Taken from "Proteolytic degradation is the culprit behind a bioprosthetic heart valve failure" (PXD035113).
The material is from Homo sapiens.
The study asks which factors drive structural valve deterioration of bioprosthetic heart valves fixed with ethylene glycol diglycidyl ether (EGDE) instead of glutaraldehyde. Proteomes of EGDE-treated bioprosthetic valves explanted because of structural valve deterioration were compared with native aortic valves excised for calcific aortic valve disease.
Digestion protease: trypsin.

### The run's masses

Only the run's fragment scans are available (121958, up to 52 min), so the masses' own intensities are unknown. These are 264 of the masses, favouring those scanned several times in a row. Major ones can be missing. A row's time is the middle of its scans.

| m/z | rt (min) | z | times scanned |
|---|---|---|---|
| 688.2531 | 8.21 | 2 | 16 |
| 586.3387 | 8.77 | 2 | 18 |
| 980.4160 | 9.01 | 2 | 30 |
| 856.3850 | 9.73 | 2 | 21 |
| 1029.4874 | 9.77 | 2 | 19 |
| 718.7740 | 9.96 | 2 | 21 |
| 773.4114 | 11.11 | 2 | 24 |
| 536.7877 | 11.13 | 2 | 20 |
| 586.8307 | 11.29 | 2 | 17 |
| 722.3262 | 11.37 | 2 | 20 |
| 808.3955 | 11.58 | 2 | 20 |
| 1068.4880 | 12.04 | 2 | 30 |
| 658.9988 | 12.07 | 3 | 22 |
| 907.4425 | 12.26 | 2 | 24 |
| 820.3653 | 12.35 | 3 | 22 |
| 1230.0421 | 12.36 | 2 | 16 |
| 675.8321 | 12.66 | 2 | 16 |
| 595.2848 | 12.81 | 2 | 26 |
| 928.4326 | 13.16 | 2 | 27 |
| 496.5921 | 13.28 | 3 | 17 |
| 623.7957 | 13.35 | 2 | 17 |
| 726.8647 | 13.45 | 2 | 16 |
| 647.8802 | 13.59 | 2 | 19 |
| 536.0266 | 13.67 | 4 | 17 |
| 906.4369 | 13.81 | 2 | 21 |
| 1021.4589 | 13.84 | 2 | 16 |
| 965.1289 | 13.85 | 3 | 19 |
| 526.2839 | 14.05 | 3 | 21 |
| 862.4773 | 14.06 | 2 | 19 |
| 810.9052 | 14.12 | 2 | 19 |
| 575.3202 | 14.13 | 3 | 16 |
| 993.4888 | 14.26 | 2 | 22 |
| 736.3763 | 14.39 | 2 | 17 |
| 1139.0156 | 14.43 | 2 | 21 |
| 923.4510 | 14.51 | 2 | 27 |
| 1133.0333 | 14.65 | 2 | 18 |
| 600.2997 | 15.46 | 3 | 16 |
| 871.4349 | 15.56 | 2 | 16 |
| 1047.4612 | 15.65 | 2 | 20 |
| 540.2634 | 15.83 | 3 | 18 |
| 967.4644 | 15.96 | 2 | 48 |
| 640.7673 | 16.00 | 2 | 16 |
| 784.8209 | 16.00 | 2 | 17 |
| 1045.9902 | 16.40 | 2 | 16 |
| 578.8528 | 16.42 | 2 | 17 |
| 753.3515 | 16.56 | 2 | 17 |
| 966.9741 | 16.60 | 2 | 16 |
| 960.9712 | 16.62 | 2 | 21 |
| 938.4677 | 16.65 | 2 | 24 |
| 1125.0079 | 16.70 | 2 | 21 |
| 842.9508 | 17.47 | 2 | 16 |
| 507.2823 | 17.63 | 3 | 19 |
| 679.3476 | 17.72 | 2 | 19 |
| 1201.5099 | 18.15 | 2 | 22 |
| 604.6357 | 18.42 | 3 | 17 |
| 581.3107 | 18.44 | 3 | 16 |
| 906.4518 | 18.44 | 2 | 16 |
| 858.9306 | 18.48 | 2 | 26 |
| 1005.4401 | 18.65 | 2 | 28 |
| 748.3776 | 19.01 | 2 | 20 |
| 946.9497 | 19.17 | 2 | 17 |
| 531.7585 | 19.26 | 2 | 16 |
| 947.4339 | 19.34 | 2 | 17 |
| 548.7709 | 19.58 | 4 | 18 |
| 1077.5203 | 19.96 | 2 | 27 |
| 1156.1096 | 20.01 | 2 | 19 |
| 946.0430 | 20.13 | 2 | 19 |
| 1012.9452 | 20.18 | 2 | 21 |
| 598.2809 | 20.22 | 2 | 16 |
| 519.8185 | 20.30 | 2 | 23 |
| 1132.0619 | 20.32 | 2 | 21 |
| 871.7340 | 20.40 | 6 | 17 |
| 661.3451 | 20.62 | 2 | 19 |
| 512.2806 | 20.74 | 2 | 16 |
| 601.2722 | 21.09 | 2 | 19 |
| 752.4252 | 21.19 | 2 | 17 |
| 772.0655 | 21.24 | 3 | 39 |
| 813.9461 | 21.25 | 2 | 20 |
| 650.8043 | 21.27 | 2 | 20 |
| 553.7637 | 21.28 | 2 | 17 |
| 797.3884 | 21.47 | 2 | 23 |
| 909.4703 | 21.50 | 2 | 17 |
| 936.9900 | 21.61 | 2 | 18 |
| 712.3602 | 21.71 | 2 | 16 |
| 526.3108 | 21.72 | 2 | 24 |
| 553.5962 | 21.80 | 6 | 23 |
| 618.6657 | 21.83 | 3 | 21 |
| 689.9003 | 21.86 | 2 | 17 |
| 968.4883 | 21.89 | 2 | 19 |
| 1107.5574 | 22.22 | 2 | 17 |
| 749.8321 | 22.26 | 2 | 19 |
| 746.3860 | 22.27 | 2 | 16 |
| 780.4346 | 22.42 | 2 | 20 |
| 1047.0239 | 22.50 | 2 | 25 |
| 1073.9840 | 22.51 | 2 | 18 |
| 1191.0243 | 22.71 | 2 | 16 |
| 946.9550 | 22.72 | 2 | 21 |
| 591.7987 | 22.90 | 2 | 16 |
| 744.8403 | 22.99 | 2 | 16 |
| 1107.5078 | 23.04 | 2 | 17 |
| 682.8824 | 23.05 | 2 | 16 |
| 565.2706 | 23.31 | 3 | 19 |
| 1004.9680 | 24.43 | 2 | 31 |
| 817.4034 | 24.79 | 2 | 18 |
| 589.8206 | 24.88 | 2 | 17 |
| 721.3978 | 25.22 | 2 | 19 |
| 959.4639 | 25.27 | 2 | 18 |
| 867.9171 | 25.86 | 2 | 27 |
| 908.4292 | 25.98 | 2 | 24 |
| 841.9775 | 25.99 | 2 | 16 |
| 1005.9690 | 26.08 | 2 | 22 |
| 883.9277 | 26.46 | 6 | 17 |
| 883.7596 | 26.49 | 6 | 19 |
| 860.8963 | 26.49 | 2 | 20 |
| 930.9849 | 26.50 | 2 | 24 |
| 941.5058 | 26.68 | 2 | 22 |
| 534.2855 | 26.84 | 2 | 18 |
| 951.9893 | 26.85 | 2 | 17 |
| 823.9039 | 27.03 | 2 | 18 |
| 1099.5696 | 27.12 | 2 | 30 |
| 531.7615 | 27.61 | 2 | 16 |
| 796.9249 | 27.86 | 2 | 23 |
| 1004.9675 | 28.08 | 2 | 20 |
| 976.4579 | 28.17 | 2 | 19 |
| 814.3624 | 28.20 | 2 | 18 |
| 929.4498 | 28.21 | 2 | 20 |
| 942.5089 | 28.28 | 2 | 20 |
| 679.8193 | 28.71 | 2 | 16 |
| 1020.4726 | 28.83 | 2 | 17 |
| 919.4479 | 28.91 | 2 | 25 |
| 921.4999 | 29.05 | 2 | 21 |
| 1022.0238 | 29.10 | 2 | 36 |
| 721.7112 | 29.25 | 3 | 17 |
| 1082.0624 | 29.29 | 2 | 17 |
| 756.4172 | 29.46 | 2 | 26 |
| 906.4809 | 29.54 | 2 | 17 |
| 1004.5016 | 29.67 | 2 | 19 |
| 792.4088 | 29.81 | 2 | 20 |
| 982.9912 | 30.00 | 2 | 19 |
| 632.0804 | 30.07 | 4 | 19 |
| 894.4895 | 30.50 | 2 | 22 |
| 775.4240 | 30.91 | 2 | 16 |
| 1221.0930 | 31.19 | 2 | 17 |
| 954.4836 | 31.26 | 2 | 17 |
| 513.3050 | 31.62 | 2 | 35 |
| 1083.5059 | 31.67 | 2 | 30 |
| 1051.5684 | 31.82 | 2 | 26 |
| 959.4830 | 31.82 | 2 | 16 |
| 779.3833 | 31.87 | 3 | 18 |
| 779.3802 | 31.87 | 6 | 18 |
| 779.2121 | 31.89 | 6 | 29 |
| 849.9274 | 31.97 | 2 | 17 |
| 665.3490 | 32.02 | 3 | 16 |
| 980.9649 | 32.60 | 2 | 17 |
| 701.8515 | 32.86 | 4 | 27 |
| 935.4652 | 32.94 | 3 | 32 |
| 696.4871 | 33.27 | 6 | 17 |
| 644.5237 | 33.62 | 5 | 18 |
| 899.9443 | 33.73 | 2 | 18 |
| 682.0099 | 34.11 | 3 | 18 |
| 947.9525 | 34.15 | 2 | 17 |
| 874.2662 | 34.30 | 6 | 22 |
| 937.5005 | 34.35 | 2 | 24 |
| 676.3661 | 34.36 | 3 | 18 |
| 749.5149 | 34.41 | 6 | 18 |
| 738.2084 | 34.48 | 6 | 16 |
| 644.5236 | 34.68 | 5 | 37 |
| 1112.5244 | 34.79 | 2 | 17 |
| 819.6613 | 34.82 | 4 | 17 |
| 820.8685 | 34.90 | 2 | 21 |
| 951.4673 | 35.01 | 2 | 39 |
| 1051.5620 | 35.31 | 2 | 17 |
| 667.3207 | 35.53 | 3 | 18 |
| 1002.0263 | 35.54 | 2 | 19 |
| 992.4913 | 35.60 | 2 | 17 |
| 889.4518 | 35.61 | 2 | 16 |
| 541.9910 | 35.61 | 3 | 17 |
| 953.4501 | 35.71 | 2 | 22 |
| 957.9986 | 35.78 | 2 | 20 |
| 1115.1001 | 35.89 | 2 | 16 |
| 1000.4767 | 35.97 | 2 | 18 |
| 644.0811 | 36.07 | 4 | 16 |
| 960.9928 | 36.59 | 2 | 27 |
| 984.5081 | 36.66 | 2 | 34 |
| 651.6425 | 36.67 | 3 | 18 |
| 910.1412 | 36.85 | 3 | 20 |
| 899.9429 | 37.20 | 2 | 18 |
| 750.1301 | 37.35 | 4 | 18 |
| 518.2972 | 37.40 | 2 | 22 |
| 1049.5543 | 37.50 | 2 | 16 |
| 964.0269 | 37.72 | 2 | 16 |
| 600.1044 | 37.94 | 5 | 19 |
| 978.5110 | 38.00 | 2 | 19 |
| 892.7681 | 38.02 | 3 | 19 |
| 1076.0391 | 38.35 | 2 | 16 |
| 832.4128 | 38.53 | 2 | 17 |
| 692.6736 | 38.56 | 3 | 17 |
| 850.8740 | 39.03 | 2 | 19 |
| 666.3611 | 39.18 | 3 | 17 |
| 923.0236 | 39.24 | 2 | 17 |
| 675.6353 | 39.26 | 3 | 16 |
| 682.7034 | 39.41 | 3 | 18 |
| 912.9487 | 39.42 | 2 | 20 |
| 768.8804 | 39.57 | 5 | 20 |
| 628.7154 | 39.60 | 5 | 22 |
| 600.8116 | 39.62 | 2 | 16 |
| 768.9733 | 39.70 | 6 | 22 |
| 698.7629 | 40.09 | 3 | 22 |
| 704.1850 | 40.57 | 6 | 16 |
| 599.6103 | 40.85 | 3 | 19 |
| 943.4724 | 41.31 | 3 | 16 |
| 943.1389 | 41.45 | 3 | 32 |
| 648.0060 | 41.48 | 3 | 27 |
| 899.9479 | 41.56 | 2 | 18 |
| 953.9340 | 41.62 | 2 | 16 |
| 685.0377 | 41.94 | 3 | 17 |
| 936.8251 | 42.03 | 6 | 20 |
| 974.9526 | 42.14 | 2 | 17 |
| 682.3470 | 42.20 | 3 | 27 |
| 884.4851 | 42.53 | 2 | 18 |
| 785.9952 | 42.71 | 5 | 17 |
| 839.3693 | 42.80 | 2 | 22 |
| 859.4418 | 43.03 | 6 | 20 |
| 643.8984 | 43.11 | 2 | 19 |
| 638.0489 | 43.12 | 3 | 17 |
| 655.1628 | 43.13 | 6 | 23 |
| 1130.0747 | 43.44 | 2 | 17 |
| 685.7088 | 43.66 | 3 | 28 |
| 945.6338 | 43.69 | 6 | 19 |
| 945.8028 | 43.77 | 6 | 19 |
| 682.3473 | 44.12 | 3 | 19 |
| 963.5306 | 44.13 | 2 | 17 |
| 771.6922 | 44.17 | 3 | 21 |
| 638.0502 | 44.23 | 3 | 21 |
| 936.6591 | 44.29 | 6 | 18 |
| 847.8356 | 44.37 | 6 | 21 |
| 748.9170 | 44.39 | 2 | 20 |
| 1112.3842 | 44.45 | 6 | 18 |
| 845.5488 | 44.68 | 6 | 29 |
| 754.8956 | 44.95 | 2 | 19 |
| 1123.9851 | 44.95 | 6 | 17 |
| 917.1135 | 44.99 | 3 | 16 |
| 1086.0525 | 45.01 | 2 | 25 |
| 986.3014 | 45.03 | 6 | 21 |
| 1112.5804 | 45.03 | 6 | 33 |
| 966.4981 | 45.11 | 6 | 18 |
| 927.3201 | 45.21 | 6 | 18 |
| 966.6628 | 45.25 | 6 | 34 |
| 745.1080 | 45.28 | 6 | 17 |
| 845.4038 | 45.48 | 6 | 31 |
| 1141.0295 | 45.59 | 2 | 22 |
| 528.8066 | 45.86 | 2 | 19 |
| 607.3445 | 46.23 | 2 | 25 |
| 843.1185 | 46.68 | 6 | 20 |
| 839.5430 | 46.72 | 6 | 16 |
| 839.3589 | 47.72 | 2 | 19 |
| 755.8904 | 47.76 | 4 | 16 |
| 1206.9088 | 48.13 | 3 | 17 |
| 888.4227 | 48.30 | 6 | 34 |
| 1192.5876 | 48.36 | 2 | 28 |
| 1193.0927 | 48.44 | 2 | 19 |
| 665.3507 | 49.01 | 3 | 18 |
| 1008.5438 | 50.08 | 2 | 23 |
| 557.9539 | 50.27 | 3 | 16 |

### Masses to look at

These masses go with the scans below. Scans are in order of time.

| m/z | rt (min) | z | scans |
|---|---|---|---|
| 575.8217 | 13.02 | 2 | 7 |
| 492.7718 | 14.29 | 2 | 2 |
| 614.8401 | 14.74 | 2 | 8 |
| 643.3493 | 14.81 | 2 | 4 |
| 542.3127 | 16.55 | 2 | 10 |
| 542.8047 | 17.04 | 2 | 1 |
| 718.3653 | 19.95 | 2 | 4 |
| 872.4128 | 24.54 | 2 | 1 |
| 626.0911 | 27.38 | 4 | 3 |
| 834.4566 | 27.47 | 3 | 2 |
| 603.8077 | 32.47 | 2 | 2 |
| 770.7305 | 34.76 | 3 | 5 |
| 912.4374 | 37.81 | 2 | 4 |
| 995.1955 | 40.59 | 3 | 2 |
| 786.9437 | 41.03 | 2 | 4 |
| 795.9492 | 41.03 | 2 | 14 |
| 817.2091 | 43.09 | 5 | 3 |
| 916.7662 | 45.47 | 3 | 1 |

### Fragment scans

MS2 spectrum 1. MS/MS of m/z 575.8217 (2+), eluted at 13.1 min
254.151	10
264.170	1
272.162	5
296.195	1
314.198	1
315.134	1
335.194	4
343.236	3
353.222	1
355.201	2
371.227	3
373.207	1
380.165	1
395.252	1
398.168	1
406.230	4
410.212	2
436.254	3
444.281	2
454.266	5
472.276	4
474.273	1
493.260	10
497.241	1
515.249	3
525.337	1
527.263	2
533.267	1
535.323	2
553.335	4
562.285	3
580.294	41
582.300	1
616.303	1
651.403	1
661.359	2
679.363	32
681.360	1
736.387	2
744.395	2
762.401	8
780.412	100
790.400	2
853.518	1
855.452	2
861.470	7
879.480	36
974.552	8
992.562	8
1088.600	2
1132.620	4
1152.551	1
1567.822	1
Best match: GTLVTVSSASTK, 0.99
Identified fragments:
mz,ion
254.15,b3-18
272.16,b3
335.19,y3
343.24,a4
353.22,b4-18
371.23,b4
406.23,y4
444.28,a5
454.27,b5-18
472.28,b5
493.26,y5
553.34,b6-18
562.29,y6-18
580.29,y6
661.36,y7-18
679.36,y7
762.40,y8-18
780.41,y8
861.47,y9-18
879.48,y9
974.55,y10-18
992.56,y10

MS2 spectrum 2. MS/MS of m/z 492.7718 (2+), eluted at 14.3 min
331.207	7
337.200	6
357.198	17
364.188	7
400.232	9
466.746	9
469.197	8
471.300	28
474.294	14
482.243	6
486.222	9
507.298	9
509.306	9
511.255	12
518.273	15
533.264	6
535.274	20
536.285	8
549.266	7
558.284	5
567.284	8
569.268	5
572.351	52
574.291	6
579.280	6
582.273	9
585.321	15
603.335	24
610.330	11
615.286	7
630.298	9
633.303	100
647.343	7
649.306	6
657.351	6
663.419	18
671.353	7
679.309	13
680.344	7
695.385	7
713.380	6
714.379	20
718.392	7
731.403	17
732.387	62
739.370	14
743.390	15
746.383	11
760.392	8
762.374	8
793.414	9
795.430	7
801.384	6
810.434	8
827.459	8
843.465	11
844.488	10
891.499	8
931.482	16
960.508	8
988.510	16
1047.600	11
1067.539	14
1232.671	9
Best match: T(-h2o)GLQEVEVK, 0.90
Identified fragments:
mz,ion
357.20,y6-18^2
474.29,y4
511.26,b5
585.32,y5-18
603.34,y5
610.33,b6
713.38,y6-18
714.38,y6-17
731.40,y6
739.37,b7
827.46,y7-17
844.49,y7

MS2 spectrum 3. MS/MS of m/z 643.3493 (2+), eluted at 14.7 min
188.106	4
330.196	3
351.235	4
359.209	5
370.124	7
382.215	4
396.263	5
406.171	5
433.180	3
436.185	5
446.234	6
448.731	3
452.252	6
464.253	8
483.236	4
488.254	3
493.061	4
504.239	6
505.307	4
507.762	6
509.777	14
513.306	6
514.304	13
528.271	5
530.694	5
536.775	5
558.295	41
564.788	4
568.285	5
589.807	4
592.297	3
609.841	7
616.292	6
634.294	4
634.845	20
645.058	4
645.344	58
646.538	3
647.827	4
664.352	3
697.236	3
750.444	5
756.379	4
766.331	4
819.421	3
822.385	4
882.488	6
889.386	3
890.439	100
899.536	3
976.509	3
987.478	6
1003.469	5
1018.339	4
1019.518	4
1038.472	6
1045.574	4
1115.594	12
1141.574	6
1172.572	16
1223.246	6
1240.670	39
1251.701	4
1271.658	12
Best match: (cam)-IPKPEASFSPR, 0.70
Identified fragments:
mz,ion
359.21,y3
396.26,b3
452.25,int. PKPE
464.25,b8^2
488.25,y4-18
507.76,b9^2
509.78,y9^2
558.30,y10^2
634.85,parent-17^2
664.35,y6
890.44,y8
1115.59,y10

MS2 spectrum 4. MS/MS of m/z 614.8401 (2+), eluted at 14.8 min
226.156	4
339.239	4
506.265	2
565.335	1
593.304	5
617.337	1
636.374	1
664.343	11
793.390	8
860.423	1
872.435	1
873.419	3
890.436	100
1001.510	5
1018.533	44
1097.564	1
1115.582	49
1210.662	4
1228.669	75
Best match: IPKPEASFSPR, 0.99
Identified fragments:
mz,ion
226.16,int. PK
339.24,b3
565.34,b5
593.30,y5
636.37,b6
664.34,y6
793.39,y7
872.44,y8-18
873.42,y8-17
890.44,y8
1001.51,y9-17
1018.53,y9
1097.56,y10-18
1115.58,y10
1228.67,parent

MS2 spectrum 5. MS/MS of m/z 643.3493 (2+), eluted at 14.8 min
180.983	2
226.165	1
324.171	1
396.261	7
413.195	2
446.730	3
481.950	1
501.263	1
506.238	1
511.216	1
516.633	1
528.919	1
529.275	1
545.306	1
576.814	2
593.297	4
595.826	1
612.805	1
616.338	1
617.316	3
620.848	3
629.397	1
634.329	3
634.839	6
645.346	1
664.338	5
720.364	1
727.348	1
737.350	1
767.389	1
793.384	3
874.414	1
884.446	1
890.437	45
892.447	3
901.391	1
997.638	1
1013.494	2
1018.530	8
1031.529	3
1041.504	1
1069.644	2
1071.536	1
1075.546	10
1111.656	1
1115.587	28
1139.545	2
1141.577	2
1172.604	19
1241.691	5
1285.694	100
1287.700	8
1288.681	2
Best match: (cam)-IPKPEASFSPR, 0.50 or IPK(cam)PEASFSPR, 0.25
Identified fragments (top candidate):
mz,ion
396.26,b3
593.30,y5
634.84,parent-17^2
664.34,y6
793.38,y7
890.44,y8
1018.53,y9
1115.59,y10
1285.69,parent

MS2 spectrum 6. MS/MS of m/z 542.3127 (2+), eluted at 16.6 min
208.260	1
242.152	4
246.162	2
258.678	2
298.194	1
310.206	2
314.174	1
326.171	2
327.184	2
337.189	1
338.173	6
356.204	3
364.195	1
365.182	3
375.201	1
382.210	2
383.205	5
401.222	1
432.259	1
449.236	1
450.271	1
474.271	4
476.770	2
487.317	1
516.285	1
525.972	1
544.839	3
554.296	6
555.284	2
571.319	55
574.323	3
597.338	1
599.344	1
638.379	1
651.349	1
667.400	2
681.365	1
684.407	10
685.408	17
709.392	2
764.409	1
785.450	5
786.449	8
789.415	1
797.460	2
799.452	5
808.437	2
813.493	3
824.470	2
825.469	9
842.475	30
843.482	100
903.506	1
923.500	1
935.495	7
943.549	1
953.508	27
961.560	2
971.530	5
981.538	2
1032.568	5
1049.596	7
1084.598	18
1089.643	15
Best match: LQGTLPVEAR, 0.99
Identified fragments:
mz,ion
242.15,b2
326.17,int. PVE
375.20,y3
382.21,b4-18
474.27,y4
476.77,y9-18^2
554.30,y5-17
571.32,y5
684.41,y6
785.45,y7
824.47,y8-18
842.48,y8
953.51,y9-17

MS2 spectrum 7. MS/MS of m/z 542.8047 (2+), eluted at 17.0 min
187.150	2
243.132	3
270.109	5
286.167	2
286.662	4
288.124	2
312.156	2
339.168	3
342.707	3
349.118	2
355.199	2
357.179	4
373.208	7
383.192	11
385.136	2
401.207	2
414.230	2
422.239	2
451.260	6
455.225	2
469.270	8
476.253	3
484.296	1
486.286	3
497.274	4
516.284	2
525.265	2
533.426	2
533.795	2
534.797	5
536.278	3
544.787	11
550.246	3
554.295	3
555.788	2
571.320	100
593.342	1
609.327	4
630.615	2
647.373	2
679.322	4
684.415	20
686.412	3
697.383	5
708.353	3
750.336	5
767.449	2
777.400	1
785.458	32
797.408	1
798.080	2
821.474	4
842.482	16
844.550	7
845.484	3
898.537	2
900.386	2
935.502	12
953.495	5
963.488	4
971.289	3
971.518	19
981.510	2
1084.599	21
Against scan 6, the neutral mass is about 0.98 Da heavier. The peaks in common include that scan's y5, y6, y7 and y8. Shifted by that mass: that scan's b2 to 243.13.
Best match: LQ(deam)GTLPVEAR, 0.99
Identified fragments:
mz,ion
243.13,b2
270.11,int. Q(deam)GT-18
286.17,y5^2
288.12,int. Q(deam)GT
342.71,y6^2
373.21,a4
383.19,b4-18
401.21,b4
497.27,b5-17
533.80,parent-18^2
554.30,y5-17
571.32,y5
593.34,b6-18
684.42,y6
767.45,y7-18
785.46,y7
842.48,y8
953.50,y9-18
971.52,y9

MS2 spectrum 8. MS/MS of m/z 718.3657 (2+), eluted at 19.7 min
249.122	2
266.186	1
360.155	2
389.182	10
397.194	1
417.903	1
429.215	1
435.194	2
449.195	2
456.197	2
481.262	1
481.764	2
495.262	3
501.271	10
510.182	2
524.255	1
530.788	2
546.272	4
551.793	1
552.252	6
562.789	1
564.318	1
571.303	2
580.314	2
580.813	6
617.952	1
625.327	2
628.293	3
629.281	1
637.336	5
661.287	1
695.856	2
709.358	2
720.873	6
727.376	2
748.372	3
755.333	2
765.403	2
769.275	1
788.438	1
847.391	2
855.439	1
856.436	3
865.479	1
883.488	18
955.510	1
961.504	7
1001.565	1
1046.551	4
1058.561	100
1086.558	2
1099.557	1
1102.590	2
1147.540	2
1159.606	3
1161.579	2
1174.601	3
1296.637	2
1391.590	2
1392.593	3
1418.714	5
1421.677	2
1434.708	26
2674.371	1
Best match: no peptide assigned

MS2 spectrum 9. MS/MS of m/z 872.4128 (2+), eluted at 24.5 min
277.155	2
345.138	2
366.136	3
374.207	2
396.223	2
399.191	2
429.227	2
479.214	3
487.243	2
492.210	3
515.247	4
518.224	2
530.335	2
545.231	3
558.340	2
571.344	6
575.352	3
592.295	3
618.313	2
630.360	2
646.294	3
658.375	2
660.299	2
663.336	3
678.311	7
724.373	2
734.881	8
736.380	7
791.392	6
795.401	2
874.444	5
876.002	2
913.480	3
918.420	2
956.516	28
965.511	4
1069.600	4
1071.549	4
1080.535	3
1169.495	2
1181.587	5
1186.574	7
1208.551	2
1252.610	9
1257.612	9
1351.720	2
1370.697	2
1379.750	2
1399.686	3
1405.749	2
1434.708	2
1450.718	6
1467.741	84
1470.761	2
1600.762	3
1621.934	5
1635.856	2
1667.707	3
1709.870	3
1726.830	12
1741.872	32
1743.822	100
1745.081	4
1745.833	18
Best match: GSEAFATDFQDSAAAKK, 0.90
Identified fragments:
mz,ion
345.14,b4
492.21,b5
545.23,b6-18
575.35,y6
646.29,b7-18
791.39,y15-18^2
965.51,y9
1080.54,y10
1169.50,b11
1181.59,y11
1252.61,y12
1399.69,y13
1743.82,parent

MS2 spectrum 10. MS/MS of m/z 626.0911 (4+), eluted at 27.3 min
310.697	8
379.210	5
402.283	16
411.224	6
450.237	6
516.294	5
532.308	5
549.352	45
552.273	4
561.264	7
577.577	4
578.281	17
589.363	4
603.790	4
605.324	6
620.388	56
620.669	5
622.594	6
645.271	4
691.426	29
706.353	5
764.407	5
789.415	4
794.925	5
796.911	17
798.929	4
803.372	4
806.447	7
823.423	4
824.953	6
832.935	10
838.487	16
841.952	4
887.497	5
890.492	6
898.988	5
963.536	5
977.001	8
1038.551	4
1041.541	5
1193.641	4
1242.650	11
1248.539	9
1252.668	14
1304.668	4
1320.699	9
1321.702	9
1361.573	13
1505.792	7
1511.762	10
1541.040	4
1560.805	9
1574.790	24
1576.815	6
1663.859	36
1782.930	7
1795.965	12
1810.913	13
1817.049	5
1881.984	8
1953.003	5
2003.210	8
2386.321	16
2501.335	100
Best match: KGYTQQLAFRQPSSAFAAFVKR, 0.99
Identified fragments:
mz,ion
310.70,y5^2
402.28,y3
450.24,b4
549.35,y4
561.26,b5-17
620.39,y5
691.43,y6
706.35,b6
796.91,b14^2
806.45,y14^2
823.42,b15-18^2
838.49,y7
841.95,y15^2
977.00,b18^2
1041.54,b19-18^2
1193.64,b10
1304.67,b11-17
1321.70,b11
1505.79,b13
1574.79,b14-18
1663.86,b15
1782.93,a16
1810.91,b16
1881.98,b17
1953.00,b18
2501.34,parent

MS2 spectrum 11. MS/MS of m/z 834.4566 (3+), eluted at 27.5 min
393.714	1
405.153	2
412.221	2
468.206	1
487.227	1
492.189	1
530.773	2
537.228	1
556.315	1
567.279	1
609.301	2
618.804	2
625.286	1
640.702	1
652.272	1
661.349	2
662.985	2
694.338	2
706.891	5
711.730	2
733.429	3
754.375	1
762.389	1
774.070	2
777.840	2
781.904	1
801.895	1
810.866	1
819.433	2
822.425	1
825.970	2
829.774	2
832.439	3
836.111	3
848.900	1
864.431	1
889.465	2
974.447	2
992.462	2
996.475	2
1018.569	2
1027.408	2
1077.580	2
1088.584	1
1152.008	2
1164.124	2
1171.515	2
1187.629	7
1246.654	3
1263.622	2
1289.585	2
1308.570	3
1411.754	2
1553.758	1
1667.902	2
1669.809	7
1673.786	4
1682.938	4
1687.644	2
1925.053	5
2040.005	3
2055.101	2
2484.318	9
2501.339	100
Best match: KGYTQQLAFRQPSSAFAAFVKR, 0.60
Identified fragments:
mz,ion
661.35,b11^2
819.43,b7
832.44,b15^2
1164.12,b21^2
1682.94,y15
2501.34,parent

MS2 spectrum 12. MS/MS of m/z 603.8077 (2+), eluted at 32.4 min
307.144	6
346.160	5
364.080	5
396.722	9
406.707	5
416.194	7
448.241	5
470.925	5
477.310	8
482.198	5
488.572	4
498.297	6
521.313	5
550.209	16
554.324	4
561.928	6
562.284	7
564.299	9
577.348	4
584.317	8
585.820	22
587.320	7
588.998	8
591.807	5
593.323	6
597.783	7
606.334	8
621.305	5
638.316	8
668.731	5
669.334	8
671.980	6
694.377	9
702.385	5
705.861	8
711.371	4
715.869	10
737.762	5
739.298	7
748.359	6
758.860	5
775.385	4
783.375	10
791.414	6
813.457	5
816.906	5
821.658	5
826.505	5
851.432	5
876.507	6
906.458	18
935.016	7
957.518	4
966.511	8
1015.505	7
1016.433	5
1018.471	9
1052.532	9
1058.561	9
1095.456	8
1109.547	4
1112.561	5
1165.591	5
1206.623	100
Best match: PGFGGPVFSWR, 0.70
Identified fragments:
mz,ion
416.19,b5
694.38,y5
791.41,y6
1052.53,y9
1109.55,y10

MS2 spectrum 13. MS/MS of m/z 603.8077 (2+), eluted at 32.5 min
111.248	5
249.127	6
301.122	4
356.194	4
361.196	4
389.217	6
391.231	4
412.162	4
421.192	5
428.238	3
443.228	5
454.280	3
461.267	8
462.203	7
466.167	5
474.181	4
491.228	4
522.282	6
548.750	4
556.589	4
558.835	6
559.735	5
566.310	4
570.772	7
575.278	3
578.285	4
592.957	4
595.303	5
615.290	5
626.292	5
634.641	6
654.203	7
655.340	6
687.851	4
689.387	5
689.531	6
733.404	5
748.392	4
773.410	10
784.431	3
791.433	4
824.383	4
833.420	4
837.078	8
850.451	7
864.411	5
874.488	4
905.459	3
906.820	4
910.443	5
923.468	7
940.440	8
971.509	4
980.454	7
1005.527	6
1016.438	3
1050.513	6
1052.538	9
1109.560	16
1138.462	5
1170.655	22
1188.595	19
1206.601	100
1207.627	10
Best match: PGFGGPVFSWR, 0.85
Identified fragments:
mz,ion
361.20,y2
578.29,y4-17
595.30,y4
773.41,y6-18
791.43,y6
905.46,y8
1052.54,y9
1109.56,y10

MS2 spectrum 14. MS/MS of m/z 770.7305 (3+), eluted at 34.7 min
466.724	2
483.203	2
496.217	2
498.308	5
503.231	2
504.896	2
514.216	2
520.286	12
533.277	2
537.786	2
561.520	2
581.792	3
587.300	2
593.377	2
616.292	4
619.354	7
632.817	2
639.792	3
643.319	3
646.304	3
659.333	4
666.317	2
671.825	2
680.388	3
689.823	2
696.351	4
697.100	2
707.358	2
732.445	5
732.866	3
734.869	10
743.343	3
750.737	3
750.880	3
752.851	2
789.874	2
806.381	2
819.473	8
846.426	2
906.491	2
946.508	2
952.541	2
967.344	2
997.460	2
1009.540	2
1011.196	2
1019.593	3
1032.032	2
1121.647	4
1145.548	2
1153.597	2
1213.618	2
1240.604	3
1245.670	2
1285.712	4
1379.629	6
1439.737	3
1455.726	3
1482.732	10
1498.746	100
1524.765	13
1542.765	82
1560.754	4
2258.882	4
Best match: EFSHLGKEDFTSLSLVLYS(-h2o)R, 0.35
Identified fragments:
mz,ion
483.20,b4-18
520.29,y4
619.35,y5
646.30,b11^2
689.82,b12^2
732.45,y6
789.87,b14^2
819.47,y7
846.43,b15^2
1019.59,y9
1560.75,b14-18

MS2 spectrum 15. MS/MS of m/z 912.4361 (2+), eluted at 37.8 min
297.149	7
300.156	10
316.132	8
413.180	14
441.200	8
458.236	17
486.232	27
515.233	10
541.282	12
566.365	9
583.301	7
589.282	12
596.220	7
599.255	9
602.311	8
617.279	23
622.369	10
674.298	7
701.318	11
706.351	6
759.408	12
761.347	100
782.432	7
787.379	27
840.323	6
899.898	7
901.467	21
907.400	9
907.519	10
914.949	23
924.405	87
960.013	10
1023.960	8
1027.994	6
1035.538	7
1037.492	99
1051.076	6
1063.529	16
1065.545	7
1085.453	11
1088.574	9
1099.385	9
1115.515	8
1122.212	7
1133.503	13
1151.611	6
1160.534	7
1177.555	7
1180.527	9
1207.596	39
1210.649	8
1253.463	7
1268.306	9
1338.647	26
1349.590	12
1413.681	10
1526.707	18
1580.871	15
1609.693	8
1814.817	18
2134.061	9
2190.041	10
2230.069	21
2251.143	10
Best match: no reliable match

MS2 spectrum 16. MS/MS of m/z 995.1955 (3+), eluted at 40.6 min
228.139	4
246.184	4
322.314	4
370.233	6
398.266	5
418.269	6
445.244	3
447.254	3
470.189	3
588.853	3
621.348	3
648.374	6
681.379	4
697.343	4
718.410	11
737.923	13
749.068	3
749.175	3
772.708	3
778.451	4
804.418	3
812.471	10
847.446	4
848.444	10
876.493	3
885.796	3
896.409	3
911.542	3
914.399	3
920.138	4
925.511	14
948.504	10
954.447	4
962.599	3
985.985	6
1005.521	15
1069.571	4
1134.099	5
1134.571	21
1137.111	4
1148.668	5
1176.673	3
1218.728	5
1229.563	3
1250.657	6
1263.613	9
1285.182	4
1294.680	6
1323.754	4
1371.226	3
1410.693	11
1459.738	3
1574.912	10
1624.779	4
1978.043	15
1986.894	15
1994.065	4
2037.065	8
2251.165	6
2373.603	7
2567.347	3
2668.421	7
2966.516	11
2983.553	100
Best match: NLAVSQVVHKAVLDVFEEGTEASAATAVK, 0.90
Identified fragments:
mz,ion
246.18,y2
418.27,y4
718.41,y8
737.92,b14^2
778.45,b15-18^2
847.45,y9
925.51,b17^2
948.50,y10
1005.52,y11
1134.57,y12
1263.61,y13
1285.18,y25-17^2
1410.69,y14
1624.78,y16
2668.42,y26-17

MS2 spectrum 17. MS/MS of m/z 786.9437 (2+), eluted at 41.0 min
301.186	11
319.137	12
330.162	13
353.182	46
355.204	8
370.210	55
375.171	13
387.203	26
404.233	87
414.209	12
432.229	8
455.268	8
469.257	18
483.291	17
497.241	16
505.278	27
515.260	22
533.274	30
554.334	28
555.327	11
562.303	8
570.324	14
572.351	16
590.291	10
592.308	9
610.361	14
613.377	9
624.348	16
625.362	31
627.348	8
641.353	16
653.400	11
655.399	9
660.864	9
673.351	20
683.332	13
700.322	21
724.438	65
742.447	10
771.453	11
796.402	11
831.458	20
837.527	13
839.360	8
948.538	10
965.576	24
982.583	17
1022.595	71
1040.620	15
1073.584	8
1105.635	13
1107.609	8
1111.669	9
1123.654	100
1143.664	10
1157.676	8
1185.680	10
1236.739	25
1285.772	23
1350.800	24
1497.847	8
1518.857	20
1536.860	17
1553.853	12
Best match: no confident match

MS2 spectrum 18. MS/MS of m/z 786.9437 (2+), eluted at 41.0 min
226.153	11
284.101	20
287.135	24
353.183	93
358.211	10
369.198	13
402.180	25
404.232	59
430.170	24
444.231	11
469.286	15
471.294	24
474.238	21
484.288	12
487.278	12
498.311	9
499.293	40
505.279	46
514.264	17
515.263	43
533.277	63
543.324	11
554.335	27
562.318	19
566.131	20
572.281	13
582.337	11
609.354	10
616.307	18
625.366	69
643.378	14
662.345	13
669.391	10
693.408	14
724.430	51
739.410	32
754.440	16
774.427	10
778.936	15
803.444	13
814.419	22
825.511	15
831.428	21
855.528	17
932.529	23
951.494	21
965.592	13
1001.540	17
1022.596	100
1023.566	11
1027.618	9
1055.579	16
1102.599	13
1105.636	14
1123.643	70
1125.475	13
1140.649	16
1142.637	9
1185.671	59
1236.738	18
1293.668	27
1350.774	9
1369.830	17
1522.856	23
Best match: no confident match

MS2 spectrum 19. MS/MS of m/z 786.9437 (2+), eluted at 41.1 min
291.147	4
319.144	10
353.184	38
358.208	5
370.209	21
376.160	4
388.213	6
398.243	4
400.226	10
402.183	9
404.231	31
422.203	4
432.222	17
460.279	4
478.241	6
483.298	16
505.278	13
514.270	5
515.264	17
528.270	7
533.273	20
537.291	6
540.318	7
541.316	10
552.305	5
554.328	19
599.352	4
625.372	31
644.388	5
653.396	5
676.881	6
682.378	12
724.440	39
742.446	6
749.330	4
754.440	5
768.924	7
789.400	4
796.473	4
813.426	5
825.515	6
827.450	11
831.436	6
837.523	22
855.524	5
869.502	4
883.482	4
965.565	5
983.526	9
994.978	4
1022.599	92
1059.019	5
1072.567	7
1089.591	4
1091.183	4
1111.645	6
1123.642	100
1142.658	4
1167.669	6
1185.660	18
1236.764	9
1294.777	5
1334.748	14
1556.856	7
Best match: unassigned

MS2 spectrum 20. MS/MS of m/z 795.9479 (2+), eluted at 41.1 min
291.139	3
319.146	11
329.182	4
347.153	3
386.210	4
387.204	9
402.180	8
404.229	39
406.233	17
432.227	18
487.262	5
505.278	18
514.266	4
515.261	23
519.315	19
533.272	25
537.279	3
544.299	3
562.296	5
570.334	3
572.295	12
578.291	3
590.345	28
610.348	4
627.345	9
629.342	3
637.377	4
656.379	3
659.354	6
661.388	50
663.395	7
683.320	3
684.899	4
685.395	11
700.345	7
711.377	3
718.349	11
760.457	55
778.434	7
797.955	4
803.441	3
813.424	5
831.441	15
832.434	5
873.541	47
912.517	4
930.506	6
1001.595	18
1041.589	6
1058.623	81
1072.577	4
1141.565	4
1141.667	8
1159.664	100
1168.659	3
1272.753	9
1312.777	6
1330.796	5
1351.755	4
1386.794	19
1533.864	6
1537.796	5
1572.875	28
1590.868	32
Best match: GFGGLTGQIVAALSTAK, 0.99
Identified fragments:
mz,ion
329.18,int. GGLT
404.23,a5
406.23,y4
432.23,b5
505.28,a6
515.26,b6-18
519.32,y5
533.27,b6
590.35,y6
656.38,y14-18^2
661.39,y7
684.90,y15-18^2
685.40,y15-17^2
700.35,b8-18
718.35,b8
760.46,y8
803.44,a9
813.42,b9-18
831.44,b9
873.54,y9
930.51,b10
1001.60,y10
1041.59,y11-17
1058.62,y11
1072.58,b12
1141.67,y12-18
1159.66,y12
1272.75,y13
1386.79,y15
1533.86,y16

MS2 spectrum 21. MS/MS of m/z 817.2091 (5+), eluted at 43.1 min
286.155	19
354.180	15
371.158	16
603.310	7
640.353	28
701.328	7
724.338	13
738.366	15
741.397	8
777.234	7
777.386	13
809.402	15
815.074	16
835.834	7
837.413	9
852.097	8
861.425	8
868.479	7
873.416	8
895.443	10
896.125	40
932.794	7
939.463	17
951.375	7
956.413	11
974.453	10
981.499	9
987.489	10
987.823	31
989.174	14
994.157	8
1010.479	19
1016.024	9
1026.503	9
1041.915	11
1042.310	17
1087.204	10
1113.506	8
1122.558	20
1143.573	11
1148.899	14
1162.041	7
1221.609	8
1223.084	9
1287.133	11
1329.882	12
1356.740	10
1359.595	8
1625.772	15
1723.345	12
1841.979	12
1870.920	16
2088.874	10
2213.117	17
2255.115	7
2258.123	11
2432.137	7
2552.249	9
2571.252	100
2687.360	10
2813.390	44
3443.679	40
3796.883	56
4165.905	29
Best match: unidentified

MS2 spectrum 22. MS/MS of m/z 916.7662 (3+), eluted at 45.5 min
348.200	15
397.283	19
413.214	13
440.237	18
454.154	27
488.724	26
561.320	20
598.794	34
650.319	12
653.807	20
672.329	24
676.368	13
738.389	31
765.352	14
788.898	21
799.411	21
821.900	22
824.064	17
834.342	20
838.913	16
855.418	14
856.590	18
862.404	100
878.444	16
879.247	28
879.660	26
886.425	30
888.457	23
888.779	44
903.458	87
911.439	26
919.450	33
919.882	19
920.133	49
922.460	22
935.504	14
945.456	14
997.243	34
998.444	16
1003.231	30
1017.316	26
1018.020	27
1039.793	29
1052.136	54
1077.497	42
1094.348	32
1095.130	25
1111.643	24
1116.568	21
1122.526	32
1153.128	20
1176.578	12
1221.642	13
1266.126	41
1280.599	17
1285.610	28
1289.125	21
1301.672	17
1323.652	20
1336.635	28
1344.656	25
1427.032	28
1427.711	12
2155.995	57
Best match: none found

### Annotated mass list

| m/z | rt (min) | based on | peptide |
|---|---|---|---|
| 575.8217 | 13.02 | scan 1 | GTLVTVSSASTK |
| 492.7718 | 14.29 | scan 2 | T(-h2o)GLQEVEVK |
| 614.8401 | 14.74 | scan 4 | IPKPEASFSPR |
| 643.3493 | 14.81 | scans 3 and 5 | (cam)-IPKPEASFSPR (uncertain) |
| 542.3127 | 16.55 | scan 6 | LQGTLPVEAR |
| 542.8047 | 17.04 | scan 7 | LQ(deam)GTLPVEAR |
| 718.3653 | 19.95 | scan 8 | not assigned |
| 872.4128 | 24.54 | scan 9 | GSEAFATDFQDSAAAKK |
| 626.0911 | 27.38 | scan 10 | KGYTQQLAFRQPSSAFAAFVKR |
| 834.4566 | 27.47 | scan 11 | KGYTQQLAFRQPSSAFAAFVKR (uncertain) |
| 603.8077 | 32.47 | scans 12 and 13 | PGFGGPVFSWR |
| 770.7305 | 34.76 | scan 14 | EFSHLGKEDFTSLSLVLYS(-h2o)R (only a guess) |
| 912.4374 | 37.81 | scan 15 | not assigned |
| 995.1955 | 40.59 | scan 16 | NLAVSQVVHKAVLDVFEEGTEASAATAVK |
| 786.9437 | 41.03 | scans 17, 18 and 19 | not assigned |
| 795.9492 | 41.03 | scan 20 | GFGGLTGQIVAALSTAK |
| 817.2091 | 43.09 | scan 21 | not assigned |
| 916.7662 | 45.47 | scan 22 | not assigned |